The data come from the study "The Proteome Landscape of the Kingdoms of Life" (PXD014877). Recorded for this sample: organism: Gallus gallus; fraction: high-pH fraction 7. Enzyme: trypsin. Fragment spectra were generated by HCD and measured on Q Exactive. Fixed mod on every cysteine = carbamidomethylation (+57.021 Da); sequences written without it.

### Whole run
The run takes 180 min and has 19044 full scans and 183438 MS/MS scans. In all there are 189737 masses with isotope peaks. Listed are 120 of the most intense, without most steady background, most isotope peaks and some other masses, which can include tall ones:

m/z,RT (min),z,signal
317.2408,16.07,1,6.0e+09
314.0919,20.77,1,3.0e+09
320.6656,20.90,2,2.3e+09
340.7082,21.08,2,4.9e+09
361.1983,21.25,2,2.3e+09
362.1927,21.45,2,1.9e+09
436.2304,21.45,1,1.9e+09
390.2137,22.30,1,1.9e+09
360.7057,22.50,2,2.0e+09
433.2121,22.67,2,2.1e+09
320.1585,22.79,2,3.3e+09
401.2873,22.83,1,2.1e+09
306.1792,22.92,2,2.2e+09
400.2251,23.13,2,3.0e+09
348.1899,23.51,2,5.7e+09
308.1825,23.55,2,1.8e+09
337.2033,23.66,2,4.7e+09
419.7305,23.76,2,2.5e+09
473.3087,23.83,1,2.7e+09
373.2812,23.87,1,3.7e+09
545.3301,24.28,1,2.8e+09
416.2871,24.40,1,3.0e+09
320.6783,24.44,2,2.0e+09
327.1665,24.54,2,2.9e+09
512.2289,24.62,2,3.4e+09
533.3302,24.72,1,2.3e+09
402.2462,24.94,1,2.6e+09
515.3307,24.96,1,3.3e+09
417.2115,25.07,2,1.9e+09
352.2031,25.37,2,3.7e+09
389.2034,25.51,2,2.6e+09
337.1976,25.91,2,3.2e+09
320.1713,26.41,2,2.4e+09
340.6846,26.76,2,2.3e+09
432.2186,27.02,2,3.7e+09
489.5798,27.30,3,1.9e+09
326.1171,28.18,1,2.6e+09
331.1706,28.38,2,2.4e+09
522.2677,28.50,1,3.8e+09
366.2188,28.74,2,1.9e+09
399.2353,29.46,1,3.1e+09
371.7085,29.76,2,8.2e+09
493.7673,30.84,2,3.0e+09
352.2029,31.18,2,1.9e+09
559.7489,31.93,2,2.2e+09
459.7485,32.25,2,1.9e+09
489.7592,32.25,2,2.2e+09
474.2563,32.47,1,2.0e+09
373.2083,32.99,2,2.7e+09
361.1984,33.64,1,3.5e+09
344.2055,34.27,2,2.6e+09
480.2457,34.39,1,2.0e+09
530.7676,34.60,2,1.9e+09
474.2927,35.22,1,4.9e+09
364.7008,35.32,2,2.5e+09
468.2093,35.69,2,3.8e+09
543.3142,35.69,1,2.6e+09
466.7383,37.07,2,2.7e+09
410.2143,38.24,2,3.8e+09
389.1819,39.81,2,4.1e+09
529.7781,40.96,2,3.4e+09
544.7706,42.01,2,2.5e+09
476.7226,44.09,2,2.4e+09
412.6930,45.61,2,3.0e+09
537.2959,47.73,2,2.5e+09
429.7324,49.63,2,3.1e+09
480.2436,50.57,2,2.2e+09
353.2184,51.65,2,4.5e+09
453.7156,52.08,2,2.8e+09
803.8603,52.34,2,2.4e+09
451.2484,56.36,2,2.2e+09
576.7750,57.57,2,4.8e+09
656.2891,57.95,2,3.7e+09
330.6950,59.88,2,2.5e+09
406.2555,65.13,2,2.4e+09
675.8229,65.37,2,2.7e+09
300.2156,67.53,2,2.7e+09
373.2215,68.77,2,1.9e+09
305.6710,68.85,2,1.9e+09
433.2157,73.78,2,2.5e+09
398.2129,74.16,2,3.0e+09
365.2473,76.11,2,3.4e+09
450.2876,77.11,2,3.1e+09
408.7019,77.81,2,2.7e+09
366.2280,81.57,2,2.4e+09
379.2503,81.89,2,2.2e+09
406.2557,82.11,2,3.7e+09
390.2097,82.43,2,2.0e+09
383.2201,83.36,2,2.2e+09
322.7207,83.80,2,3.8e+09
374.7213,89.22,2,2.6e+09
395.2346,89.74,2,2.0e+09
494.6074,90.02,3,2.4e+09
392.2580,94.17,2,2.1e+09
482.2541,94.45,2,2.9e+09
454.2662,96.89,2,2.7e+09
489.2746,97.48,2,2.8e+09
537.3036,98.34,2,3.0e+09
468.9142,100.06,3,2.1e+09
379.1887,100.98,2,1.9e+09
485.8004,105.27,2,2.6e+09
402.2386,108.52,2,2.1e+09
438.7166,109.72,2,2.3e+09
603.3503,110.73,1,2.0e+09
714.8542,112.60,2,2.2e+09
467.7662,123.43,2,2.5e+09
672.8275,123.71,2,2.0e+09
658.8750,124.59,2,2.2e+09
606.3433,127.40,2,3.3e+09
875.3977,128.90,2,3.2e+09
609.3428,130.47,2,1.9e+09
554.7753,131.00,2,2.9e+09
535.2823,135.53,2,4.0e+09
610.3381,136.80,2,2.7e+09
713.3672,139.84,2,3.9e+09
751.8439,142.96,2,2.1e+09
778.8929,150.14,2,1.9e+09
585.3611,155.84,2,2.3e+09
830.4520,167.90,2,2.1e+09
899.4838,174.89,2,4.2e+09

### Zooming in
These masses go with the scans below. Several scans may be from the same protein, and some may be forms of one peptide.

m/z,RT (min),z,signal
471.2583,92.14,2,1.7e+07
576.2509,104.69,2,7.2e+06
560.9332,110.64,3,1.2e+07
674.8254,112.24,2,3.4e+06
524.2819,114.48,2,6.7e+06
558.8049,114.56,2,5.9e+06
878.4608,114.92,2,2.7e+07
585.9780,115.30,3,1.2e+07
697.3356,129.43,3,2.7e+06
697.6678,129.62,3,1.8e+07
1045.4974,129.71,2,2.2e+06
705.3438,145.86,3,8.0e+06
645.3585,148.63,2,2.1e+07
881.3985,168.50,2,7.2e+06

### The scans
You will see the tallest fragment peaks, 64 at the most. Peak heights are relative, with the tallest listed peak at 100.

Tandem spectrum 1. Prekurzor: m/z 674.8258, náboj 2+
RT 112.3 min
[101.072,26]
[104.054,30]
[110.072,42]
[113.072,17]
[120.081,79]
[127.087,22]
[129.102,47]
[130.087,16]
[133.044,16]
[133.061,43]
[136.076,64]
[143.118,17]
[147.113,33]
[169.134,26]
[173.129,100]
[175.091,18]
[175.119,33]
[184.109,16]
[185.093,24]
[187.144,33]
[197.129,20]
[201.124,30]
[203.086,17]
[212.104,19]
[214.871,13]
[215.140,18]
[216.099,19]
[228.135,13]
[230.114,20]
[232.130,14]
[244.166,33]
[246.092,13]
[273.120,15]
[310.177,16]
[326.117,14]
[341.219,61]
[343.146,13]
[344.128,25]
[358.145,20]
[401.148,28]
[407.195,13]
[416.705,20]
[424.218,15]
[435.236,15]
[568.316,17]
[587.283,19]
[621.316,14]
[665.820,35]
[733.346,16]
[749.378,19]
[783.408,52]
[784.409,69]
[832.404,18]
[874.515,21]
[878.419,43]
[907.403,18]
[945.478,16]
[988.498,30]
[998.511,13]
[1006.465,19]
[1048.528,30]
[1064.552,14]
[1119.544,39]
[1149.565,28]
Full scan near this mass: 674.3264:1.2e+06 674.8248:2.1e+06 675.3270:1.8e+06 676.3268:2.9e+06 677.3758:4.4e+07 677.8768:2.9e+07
Proposed sequence: QTMGFPVYNYK at M+1 0.99
Peak identities: a1 = 101.072, imm M = 104.054, imm F = 120.081, y1-H2O = 129.102, y1-NH3 = 130.087, imm Y = 136.076, y1 = 147.113, b2-H2O = 212.104, b2 = 230.114, y2 = 310.177, b3-H2O = 343.146, b3-NH3 = 344.128, b4-NH3 = 401.148, y3-NH3 = 407.195, y3 = 424.218, y4 = 587.283, y6 = 783.408, y6 13C = 784.409, b8-NH3 = 907.403

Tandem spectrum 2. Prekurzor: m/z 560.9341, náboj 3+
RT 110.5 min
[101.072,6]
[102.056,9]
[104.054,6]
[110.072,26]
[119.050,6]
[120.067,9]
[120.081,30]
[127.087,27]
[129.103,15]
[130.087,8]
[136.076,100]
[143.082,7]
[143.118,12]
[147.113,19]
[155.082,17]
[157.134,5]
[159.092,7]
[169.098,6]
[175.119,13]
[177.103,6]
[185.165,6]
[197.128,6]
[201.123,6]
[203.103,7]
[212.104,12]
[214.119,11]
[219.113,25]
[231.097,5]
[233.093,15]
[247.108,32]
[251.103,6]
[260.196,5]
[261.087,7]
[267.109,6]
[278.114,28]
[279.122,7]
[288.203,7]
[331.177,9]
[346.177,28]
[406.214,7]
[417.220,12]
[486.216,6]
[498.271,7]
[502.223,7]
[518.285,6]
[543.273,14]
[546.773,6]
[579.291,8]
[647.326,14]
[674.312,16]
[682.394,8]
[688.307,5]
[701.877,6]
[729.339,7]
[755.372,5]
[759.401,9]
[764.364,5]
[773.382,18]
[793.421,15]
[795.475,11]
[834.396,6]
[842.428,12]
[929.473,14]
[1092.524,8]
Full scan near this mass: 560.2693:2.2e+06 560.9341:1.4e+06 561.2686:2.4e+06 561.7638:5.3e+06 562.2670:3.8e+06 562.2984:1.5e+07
Proposed sequence: GPGFTEYGVVMHCVK 0.99
Peak identities: imm E = 102.056, imm M = 104.054, imm H = 110.072, imm F = 120.081, a2 = 127.087, y1-H2O = 129.103, y1-NH3 = 130.087, imm Y = 136.076, y1 = 147.113, b2 = 155.082, TE-CO internal = 203.103, b3 = 212.104, TE internal = 231.097, y3 = 406.214, y4 = 543.273, y9 2+ = 546.773, y5 = 674.312, y6 = 773.382, y8 = 929.473

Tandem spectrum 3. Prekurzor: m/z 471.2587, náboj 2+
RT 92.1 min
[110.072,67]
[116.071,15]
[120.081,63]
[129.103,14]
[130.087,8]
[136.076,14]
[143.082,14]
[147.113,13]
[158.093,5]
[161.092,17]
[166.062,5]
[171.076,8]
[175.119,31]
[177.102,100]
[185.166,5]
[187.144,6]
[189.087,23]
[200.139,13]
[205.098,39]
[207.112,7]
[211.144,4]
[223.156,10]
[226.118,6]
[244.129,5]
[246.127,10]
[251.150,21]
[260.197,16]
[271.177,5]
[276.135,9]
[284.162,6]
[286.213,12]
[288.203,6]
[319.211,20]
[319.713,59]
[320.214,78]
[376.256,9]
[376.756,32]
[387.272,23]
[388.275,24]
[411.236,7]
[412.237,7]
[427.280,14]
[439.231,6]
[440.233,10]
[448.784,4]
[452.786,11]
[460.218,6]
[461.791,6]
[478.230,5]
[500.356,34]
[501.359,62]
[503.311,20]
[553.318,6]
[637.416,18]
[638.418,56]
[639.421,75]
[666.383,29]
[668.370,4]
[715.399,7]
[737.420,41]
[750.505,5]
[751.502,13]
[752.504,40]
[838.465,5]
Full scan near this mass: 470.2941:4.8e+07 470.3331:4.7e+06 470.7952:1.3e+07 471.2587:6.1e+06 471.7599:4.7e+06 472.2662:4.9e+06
Proposed sequence: GFAYGSVIK 0.80
Peak identities: imm F = 120.081, y1-H2O = 129.103, y1-NH3 = 130.087, imm Y = 136.076, y1 = 147.113, a2 = 177.102, b2 = 205.098, GSV-H2O internal = 226.118, GSV internal = 244.129, y2 = 260.197, b3 = 276.135, y6 = 666.383, y7 = 737.420

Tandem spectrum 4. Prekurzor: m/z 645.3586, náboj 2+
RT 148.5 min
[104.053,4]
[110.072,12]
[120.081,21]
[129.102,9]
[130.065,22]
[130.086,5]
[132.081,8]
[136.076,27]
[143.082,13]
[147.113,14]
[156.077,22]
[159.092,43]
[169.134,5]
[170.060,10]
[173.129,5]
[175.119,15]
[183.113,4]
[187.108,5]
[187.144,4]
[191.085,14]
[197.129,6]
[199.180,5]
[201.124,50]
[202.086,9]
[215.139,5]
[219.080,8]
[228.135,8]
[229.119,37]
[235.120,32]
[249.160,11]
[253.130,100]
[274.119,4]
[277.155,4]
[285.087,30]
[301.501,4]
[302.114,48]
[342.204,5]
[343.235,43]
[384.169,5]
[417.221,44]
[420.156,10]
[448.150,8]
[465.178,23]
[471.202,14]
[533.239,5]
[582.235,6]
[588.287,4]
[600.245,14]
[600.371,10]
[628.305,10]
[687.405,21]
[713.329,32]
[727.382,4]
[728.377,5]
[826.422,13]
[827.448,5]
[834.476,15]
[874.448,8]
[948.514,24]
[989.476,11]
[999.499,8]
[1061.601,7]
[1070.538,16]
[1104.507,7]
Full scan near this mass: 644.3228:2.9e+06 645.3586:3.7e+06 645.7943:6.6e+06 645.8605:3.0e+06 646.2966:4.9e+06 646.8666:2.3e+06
Proposed sequence: DLLNFSGTVPVK 0.99
Peak identities: imm F = 120.081, y1-H2O = 129.102, y1-NH3 = 130.086, y1 = 147.113, a2 = 201.124, b2 = 229.119, b3 = 342.204, y3 = 343.235, y6 = 600.371, y7 = 687.405, y8 = 834.476, y9 = 948.514, y10 = 1061.601

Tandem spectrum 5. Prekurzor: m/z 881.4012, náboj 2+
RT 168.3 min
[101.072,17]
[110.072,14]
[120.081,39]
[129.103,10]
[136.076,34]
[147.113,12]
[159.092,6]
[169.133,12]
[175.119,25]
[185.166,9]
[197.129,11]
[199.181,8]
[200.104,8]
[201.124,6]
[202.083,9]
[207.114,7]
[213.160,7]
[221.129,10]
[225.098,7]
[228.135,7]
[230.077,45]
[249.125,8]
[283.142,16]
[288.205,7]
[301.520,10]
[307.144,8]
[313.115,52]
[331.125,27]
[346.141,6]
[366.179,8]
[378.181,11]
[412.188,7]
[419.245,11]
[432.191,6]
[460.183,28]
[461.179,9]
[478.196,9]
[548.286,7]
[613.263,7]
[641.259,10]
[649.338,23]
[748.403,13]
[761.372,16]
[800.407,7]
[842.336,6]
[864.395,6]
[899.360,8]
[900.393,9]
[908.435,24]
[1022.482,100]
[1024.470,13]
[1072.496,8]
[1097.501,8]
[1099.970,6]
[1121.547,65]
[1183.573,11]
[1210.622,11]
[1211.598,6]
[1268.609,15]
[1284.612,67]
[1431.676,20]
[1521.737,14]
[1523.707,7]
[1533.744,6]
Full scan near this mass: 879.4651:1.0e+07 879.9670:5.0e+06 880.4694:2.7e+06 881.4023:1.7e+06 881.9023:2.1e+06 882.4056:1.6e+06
Proposed sequence: NDTFYVNCVTEMLR 0.99
Peak identities: imm F = 120.081, imm Y = 136.076, y1 = 175.119, VT internal = 201.124, a2 = 202.083, TF-CO internal = 221.129, b2 = 230.077, TF internal = 249.125, y2 = 288.205, b3-H2O = 313.115, b3 = 331.125, TFY internal = 412.188, y3 = 419.245, b4-H2O = 460.183, b4 = 478.196, y4 = 548.286, a5 = 613.263, b5 = 641.259, y5 = 649.338, y6 = 748.403, y7 = 908.435, y8 = 1022.482, y9 = 1121.547, y10 = 1284.612, y11 = 1431.676

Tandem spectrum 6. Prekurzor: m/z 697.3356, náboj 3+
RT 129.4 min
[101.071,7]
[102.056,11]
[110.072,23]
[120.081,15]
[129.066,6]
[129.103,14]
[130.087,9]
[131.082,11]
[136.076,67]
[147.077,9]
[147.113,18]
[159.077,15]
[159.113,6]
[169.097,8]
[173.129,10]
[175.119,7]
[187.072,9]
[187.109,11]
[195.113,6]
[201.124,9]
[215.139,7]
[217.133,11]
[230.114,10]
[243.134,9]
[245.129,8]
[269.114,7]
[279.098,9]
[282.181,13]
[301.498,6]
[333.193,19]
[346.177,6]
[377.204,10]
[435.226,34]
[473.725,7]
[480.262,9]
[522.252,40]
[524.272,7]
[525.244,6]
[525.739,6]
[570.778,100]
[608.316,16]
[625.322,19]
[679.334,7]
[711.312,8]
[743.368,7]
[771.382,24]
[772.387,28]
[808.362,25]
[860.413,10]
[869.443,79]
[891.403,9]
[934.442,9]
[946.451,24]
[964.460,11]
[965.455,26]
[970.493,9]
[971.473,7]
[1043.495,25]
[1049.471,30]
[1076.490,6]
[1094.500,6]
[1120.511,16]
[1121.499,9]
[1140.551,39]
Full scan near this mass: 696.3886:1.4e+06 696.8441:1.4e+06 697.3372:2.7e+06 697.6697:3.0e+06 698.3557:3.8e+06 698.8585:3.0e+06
Proposed sequence: SAALHGAYYDATPFTFTEK 0.99
Peak identities: GA-CO internal = 101.071, imm E = 102.056, imm H = 110.072, imm F = 120.081, GA internal = 129.066, y1-H2O = 129.103, y1-NH3 = 130.087, a2 = 131.082, imm Y = 136.076, y1 = 147.113, b2 = 159.077, DA internal = 187.072, PF-CO internal = 217.133, b3 = 230.114, PF internal = 245.129, YD internal = 279.098, TPF internal = 346.177, y3 = 377.204, y7 2+ = 435.226, b5 = 480.262, y4 = 524.272, b10 2+ = 525.244, b7 = 608.316, y5 = 625.322, b8 = 771.382, y6 = 772.387, y7 = 869.443, b9 = 934.442, y8 = 970.493, b10 = 1049.471, b11 = 1120.511

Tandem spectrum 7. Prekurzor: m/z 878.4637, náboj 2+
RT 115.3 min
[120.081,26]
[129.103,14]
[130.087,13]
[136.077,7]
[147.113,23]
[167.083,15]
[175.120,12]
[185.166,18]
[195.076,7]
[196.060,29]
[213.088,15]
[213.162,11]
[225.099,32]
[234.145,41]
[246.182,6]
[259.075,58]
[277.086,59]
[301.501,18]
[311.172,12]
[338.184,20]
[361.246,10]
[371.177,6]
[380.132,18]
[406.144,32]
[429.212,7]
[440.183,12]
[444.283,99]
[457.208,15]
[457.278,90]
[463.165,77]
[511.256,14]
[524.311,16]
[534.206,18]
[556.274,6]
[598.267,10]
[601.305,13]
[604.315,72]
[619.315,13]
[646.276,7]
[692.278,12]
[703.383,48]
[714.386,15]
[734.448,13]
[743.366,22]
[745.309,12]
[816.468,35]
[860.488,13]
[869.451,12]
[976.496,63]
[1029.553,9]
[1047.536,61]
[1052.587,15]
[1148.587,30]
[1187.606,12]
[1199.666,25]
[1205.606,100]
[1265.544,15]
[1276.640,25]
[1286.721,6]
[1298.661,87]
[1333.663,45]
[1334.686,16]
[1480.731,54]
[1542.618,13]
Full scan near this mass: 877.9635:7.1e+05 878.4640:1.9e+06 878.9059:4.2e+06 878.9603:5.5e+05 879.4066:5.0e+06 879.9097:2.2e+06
Proposed sequence: GGDNLVFGIRPGDPNVK at M+1 0.90
Peak identities: imm F = 120.081, y1-H2O = 129.103, y1-NH3 = 130.087, y1 = 147.113, y2 = 246.182, a5 = 429.212, b5-NH3 = 440.183, b5 = 457.208, y4 = 457.278, b6 = 556.274, precursor-NH3 2+ = 869.451, b10 = 1029.553, y10 = 1052.587, y11 = 1199.666, b13 = 1298.661

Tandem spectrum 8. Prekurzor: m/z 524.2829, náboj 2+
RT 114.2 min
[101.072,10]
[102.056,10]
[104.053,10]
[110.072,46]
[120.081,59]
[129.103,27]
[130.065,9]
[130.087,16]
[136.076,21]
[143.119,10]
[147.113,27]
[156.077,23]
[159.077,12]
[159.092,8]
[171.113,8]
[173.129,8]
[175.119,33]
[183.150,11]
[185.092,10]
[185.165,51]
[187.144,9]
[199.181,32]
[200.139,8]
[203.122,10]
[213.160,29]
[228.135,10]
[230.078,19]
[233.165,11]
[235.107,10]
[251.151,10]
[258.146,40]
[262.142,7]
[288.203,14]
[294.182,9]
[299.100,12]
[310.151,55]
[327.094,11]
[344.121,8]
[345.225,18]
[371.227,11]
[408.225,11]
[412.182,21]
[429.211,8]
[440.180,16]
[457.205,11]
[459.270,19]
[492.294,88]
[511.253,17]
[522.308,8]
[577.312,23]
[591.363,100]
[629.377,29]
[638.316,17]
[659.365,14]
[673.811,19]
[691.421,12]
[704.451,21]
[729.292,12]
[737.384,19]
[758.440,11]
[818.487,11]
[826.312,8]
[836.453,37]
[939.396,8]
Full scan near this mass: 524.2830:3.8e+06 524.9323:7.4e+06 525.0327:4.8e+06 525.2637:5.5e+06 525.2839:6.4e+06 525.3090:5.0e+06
Proposed sequence: GGDNLVFGIR 0.99
Peak identities: imm F = 120.081, y1 = 175.119, b3 = 230.078, y2 = 288.203, b4-NH3 = 327.094, b4 = 344.121, y3 = 345.225, a5 = 429.211, b5-NH3 = 440.180, b5 = 457.205, y4 = 492.294, y5 = 591.363, y6 = 704.451, y7 = 818.487

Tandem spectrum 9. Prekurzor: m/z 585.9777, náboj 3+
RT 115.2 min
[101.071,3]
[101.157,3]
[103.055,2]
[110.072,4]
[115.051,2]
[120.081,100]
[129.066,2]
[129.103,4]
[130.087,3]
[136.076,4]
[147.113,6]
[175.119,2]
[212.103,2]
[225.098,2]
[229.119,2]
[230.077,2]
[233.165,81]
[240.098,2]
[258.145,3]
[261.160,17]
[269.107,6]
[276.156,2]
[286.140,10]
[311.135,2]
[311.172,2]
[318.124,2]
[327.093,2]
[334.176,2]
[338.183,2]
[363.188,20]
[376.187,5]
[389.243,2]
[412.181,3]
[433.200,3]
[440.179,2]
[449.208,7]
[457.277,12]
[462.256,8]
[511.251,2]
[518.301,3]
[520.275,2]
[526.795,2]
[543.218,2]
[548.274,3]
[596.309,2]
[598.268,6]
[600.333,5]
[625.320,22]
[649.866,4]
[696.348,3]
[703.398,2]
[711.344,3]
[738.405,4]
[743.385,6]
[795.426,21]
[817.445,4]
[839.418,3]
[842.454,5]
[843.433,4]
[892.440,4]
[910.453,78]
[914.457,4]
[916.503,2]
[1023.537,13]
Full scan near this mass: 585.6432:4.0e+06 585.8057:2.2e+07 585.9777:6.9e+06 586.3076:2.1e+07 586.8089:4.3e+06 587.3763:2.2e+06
Proposed sequence: GGDNLVFGIRPGDPNVK at M+1 0.90
Peak identities: b2 = 115.051, imm F = 120.081, y1-H2O = 129.103, y1-NH3 = 130.087, y1 = 147.113, b3 = 230.077, PNV internal = 311.172, b4-NH3 = 327.093, b5-NH3 = 440.179, y4 = 457.277, y10 2+ = 526.795, y11 2+ = 600.333, y12 2+ = 649.866

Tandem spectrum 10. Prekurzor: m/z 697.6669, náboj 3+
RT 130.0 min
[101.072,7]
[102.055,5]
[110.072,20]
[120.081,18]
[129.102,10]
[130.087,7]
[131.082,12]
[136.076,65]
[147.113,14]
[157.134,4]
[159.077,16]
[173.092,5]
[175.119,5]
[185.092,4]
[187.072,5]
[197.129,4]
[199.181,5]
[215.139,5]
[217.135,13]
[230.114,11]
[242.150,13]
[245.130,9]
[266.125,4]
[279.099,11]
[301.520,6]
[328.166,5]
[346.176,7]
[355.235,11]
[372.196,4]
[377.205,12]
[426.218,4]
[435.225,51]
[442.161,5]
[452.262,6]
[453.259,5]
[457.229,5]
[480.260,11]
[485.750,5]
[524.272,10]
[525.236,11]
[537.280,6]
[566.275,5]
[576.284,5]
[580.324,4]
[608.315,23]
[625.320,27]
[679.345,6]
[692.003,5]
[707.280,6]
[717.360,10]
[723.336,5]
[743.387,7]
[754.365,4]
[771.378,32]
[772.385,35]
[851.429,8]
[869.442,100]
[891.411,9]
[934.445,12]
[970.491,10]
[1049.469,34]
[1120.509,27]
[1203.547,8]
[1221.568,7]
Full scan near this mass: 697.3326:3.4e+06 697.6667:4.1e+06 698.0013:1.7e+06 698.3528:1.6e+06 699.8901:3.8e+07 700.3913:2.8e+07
Proposed sequence: SAALHGAYYDATPFTFTEK at M+1 0.99
Peak identities: imm E = 102.055, imm H = 110.072, imm F = 120.081, y1-H2O = 129.102, y1-NH3 = 130.087, a2 = 131.082, imm Y = 136.076, y1 = 147.113, b2 = 159.077, AT internal = 173.092, DA internal = 187.072, PF-CO internal = 217.135, b3 = 230.114, PF internal = 245.130, HGA internal = 266.125, YD internal = 279.099, TPF-H2O internal = 328.166, TPF internal = 346.176, y3 = 377.205, y7-H2O 2+ = 426.218, y7 2+ = 435.225, YYD internal = 442.161, a5 = 452.262, b5 = 480.260, y8 2+ = 485.750, y4 = 524.272, b10 2+ = 525.236, b6 = 537.280, a7 = 580.324, b7 = 608.315, y5 = 625.320, PFTFTE internal = 723.336, a8 = 743.387, b8 = 771.378, y6 = 772.385, y7-H2O = 851.429, y7 = 869.442, b9 = 934.445, y8 = 970.491, b10 = 1049.469, b11 = 1120.509, b12-H2O = 1203.547, b12 = 1221.568

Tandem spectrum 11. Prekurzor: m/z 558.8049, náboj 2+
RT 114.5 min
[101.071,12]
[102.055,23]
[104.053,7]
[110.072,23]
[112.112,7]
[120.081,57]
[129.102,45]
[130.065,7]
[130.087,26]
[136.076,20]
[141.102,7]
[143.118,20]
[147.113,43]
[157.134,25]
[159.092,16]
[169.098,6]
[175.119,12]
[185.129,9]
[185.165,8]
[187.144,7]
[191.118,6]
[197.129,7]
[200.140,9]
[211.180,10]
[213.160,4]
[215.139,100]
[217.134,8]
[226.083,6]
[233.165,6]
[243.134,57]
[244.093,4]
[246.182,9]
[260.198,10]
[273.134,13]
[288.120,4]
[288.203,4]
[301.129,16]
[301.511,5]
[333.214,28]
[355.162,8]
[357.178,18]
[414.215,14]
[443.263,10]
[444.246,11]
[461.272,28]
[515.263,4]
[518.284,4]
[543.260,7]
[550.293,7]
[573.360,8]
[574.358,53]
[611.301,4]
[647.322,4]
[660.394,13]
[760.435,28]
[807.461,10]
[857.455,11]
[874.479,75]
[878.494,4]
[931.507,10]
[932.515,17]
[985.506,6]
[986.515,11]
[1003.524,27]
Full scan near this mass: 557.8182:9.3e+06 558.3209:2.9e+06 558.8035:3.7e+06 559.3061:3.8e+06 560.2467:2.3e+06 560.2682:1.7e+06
Proposed sequence: LENWLQSVK 0.99
Peak identities: imm Q = 101.071, imm E = 102.055, y1-H2O = 129.102, y1-NH3 = 130.087, y1 = 147.113, imm W = 159.092, a2 = 215.139, EN-H2O internal = 226.083, b2 = 243.134, EN internal = 244.093, y2 = 246.182, NW-CO internal = 273.134, NW internal = 301.129, y3 = 333.214, b3 = 357.178, NWL internal = 414.215, y4-H2O = 443.263, y4-NH3 = 444.246, y4 = 461.272, a4 = 515.263, b4 = 543.260, precursor-NH3 2+ = 550.293, y5 = 574.358, y6 = 760.435, y7-NH3 = 857.455, y7 = 874.479, y8-H2O = 985.506, y8 = 1003.524

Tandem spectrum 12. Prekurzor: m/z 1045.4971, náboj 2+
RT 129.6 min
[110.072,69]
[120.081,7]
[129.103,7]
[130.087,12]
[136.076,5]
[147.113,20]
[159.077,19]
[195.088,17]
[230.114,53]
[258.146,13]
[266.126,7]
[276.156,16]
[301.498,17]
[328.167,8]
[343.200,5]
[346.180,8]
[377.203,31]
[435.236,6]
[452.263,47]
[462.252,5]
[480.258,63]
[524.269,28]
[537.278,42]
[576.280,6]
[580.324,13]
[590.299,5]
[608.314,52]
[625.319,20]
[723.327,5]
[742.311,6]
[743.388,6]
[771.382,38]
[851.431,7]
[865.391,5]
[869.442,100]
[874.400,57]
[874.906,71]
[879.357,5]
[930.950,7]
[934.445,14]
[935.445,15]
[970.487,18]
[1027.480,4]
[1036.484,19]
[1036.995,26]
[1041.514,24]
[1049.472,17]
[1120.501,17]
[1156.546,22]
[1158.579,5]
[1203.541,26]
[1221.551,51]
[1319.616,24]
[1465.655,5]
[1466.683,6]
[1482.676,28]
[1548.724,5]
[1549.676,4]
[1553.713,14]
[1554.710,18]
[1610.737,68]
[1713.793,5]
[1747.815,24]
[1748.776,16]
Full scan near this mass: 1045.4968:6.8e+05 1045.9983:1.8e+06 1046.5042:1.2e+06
Same neutral mass as scan 6, in a different charge state and at about the same time. Shared peaks include scan 6's b10, b11, y1, y3, y4, y5, y7 and y8.
Proposed sequence: SAALHGAYYDATPFTFTEK 0.99
Peak identities: imm H = 110.072, imm F = 120.081, y1-H2O = 129.103, y1-NH3 = 130.087, imm Y = 136.076, y1 = 147.113, b2 = 159.077, HG internal = 195.088, b3 = 230.114, y2-H2O = 258.146, HGA internal = 266.126, y2 = 276.156, b4 = 343.200, y3 = 377.203, a5 = 452.263, b5-H2O = 462.252, b5 = 480.258, y4 = 524.269, b6 = 537.278, a7 = 580.324, b7-H2O = 590.299, b7 = 608.314, y5 = 625.319, a8 = 743.388, b8 = 771.382, y7-H2O = 851.431, y15-H2O 2+ = 865.391, y7 = 869.442, y15 2+ = 874.400, y15 2+ 13C = 874.906, y16 2+ = 930.950, b9 = 934.445, b9 13C = 935.445, y8 = 970.487, precursor-H2O 2+ = 1036.484, precursor-NH3 2+ = 1036.995, y9 = 1041.514, b10 = 1049.472, b11 = 1120.501, y10 = 1156.546, b12-H2O = 1203.541, b12 = 1221.551, y11 = 1319.616, y12 = 1482.676, b15-H2O = 1548.724, y13 = 1553.713, y13 13C = 1554.710, y14 = 1610.737, b16 = 1713.793, y15 = 1747.815

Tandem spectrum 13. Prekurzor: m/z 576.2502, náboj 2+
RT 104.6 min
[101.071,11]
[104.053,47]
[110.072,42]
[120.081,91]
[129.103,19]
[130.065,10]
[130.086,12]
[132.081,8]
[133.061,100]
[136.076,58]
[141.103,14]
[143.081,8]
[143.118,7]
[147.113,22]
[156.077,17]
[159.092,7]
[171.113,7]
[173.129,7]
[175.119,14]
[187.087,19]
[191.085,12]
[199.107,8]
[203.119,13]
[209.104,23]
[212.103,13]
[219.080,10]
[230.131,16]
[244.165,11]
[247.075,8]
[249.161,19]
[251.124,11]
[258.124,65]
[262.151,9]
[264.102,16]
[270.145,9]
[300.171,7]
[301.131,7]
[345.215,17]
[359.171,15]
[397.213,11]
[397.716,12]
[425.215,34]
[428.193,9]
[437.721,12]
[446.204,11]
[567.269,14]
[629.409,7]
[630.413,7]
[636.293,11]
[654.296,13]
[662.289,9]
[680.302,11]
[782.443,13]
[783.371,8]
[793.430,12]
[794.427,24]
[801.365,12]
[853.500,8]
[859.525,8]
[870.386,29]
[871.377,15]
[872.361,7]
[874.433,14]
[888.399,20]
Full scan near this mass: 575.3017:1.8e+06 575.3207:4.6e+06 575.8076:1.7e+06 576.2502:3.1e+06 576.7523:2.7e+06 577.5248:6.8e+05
Proposed sequence: AHPNFSFSMN 0.99
Peak identities: imm M = 104.053, imm H = 110.072, imm F = 120.081, y1 = 133.061, b2 = 209.104, y2-NH3 = 247.075, y2 = 264.102, PNF internal = 359.171, PNFS internal = 446.204, b5 = 567.269, b6-H2O = 636.293, b6 = 654.296, PNFSFS internal = 680.302, b7 = 801.365, b8-H2O = 870.386, b8-NH3 = 871.377, b8 = 888.399

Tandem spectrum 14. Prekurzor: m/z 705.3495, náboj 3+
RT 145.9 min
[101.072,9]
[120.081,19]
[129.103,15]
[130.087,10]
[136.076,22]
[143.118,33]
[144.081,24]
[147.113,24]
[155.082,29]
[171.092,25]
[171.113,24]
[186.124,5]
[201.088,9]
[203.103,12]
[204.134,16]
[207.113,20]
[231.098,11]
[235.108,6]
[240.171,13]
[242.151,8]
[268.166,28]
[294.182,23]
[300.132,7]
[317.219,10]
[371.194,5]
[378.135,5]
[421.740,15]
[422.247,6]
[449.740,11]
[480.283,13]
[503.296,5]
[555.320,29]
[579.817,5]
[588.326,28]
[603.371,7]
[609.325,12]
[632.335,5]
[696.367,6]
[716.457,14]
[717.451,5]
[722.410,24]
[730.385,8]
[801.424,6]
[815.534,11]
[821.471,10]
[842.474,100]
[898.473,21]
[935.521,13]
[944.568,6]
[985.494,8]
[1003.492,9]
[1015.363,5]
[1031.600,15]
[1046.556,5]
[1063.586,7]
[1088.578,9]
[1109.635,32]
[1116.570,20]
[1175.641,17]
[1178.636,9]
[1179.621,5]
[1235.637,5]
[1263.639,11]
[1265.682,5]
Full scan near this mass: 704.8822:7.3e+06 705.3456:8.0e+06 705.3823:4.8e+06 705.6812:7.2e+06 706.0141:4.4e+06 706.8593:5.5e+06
Proposed sequence: AVAEAGCYTQQNVLEYLGK 0.90
Peak identities: imm Q = 101.072, y1-H2O = 129.103, y1-NH3 = 130.087, imm Y = 136.076, a2 = 143.118, y1 = 147.113, b2 = 171.113, y2-H2O = 186.124, y2 = 204.134, b3 = 242.151, y3 = 317.219, b4 = 371.194, y4 = 480.283, y5 = 609.325, y6 = 722.410, y7 = 821.471, y8 = 935.521, y9-NH3 = 1046.556, y9 = 1063.586
Likely interfering peptide: TEM[+15.9949]SEVLTEILK, 2+, precursor 704.86. Ions: b2 = 231.098, b3 = 378.135, y5 = 603.371, y6 = 716.457, y8 = 944.568, y9 = 1031.600, y10 = 1178.636

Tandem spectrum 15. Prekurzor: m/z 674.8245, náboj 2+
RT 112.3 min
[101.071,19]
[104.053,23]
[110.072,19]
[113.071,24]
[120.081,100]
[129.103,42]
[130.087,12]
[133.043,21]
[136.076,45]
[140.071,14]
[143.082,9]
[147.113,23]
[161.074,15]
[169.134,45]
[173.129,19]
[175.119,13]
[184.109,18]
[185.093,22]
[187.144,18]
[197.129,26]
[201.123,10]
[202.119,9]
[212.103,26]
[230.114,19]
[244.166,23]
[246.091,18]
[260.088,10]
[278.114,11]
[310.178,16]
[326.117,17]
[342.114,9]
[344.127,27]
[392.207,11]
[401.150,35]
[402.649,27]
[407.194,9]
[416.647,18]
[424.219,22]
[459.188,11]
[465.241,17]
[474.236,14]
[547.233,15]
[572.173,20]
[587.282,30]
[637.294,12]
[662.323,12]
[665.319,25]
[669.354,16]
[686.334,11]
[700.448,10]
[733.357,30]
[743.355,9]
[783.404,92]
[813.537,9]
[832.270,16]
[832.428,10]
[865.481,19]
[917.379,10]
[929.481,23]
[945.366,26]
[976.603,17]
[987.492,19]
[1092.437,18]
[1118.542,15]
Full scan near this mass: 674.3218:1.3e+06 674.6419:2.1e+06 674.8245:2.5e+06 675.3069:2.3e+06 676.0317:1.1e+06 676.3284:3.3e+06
Proposed sequence: QTMGFPVYNYK at M+1 0.99
Peak identities: a1 = 101.071, imm M = 104.053, imm F = 120.081, y1-H2O = 129.103, y1-NH3 = 130.087, imm Y = 136.076, y1 = 147.113, PV-CO internal = 169.134, PV internal = 197.129, a2 = 202.119, b2-H2O = 212.103, b2 = 230.114, YN internal = 278.114, y2 = 310.178, b3-NH3 = 344.127, y6 2+ = 392.207, b4-NH3 = 401.150, y3-NH3 = 407.194, y3 = 424.219, PVYN internal = 474.236, b5-H2O = 547.233, y4 = 587.282, PVYNY internal = 637.294, precursor-H2O 2+ = 665.319, b7-H2O = 743.355, y6 = 783.404, y8 = 987.492, y9 = 1118.542

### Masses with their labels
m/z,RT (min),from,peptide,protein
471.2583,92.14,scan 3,GFAYGSVIK (uncertain),"POLR1B, if the peptide is right"
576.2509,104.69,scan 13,AHPNFSFSMN,UEVLD
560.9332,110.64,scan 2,GPGFTEYGVVMHCVK,POLR1B
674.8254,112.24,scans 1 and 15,QTMGFPVYNYK at M+1,POLR1B
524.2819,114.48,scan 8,GGDNLVFGIR,POLR1B
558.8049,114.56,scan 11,LENWLQSVK,POLR1B
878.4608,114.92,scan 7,GGDNLVFGIRPGDPNVK at M+1,POLR1B
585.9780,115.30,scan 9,GGDNLVFGIRPGDPNVK at M+1,POLR1B
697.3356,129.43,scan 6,SAALHGAYYDATPFTFTEK,POLR1B
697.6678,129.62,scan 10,SAALHGAYYDATPFTFTEK at M+1,POLR1B
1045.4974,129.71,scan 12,SAALHGAYYDATPFTFTEK,POLR1B
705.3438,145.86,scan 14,AVAEAGCYTQQNVLEYLGK,POLR1B
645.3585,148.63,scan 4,DLLNFSGTVPVK,UEVLD
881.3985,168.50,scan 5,NDTFYVNCVTEMLR,POLR1B

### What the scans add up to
- Scans 1, 2, 5, 6, 7, 8, 9, 10, 11, 12, 14 and 15: 8 peptides of DNA-directed RNA polymerase subunit beta (POLR1B, A0A8V0Z9Q2). These scans cover residues 225-239, 297-329, 412-420, 717-727, 811-827 and 960-978 of its 1121 residues. Scan 3 may belong here too.
- Scans 4 and 13: 2 peptides of Tumor susceptibility 101 (UEVLD, A0A8V1A5C6). These scans cover residues 31-40 and 51-62 of its 484 residues.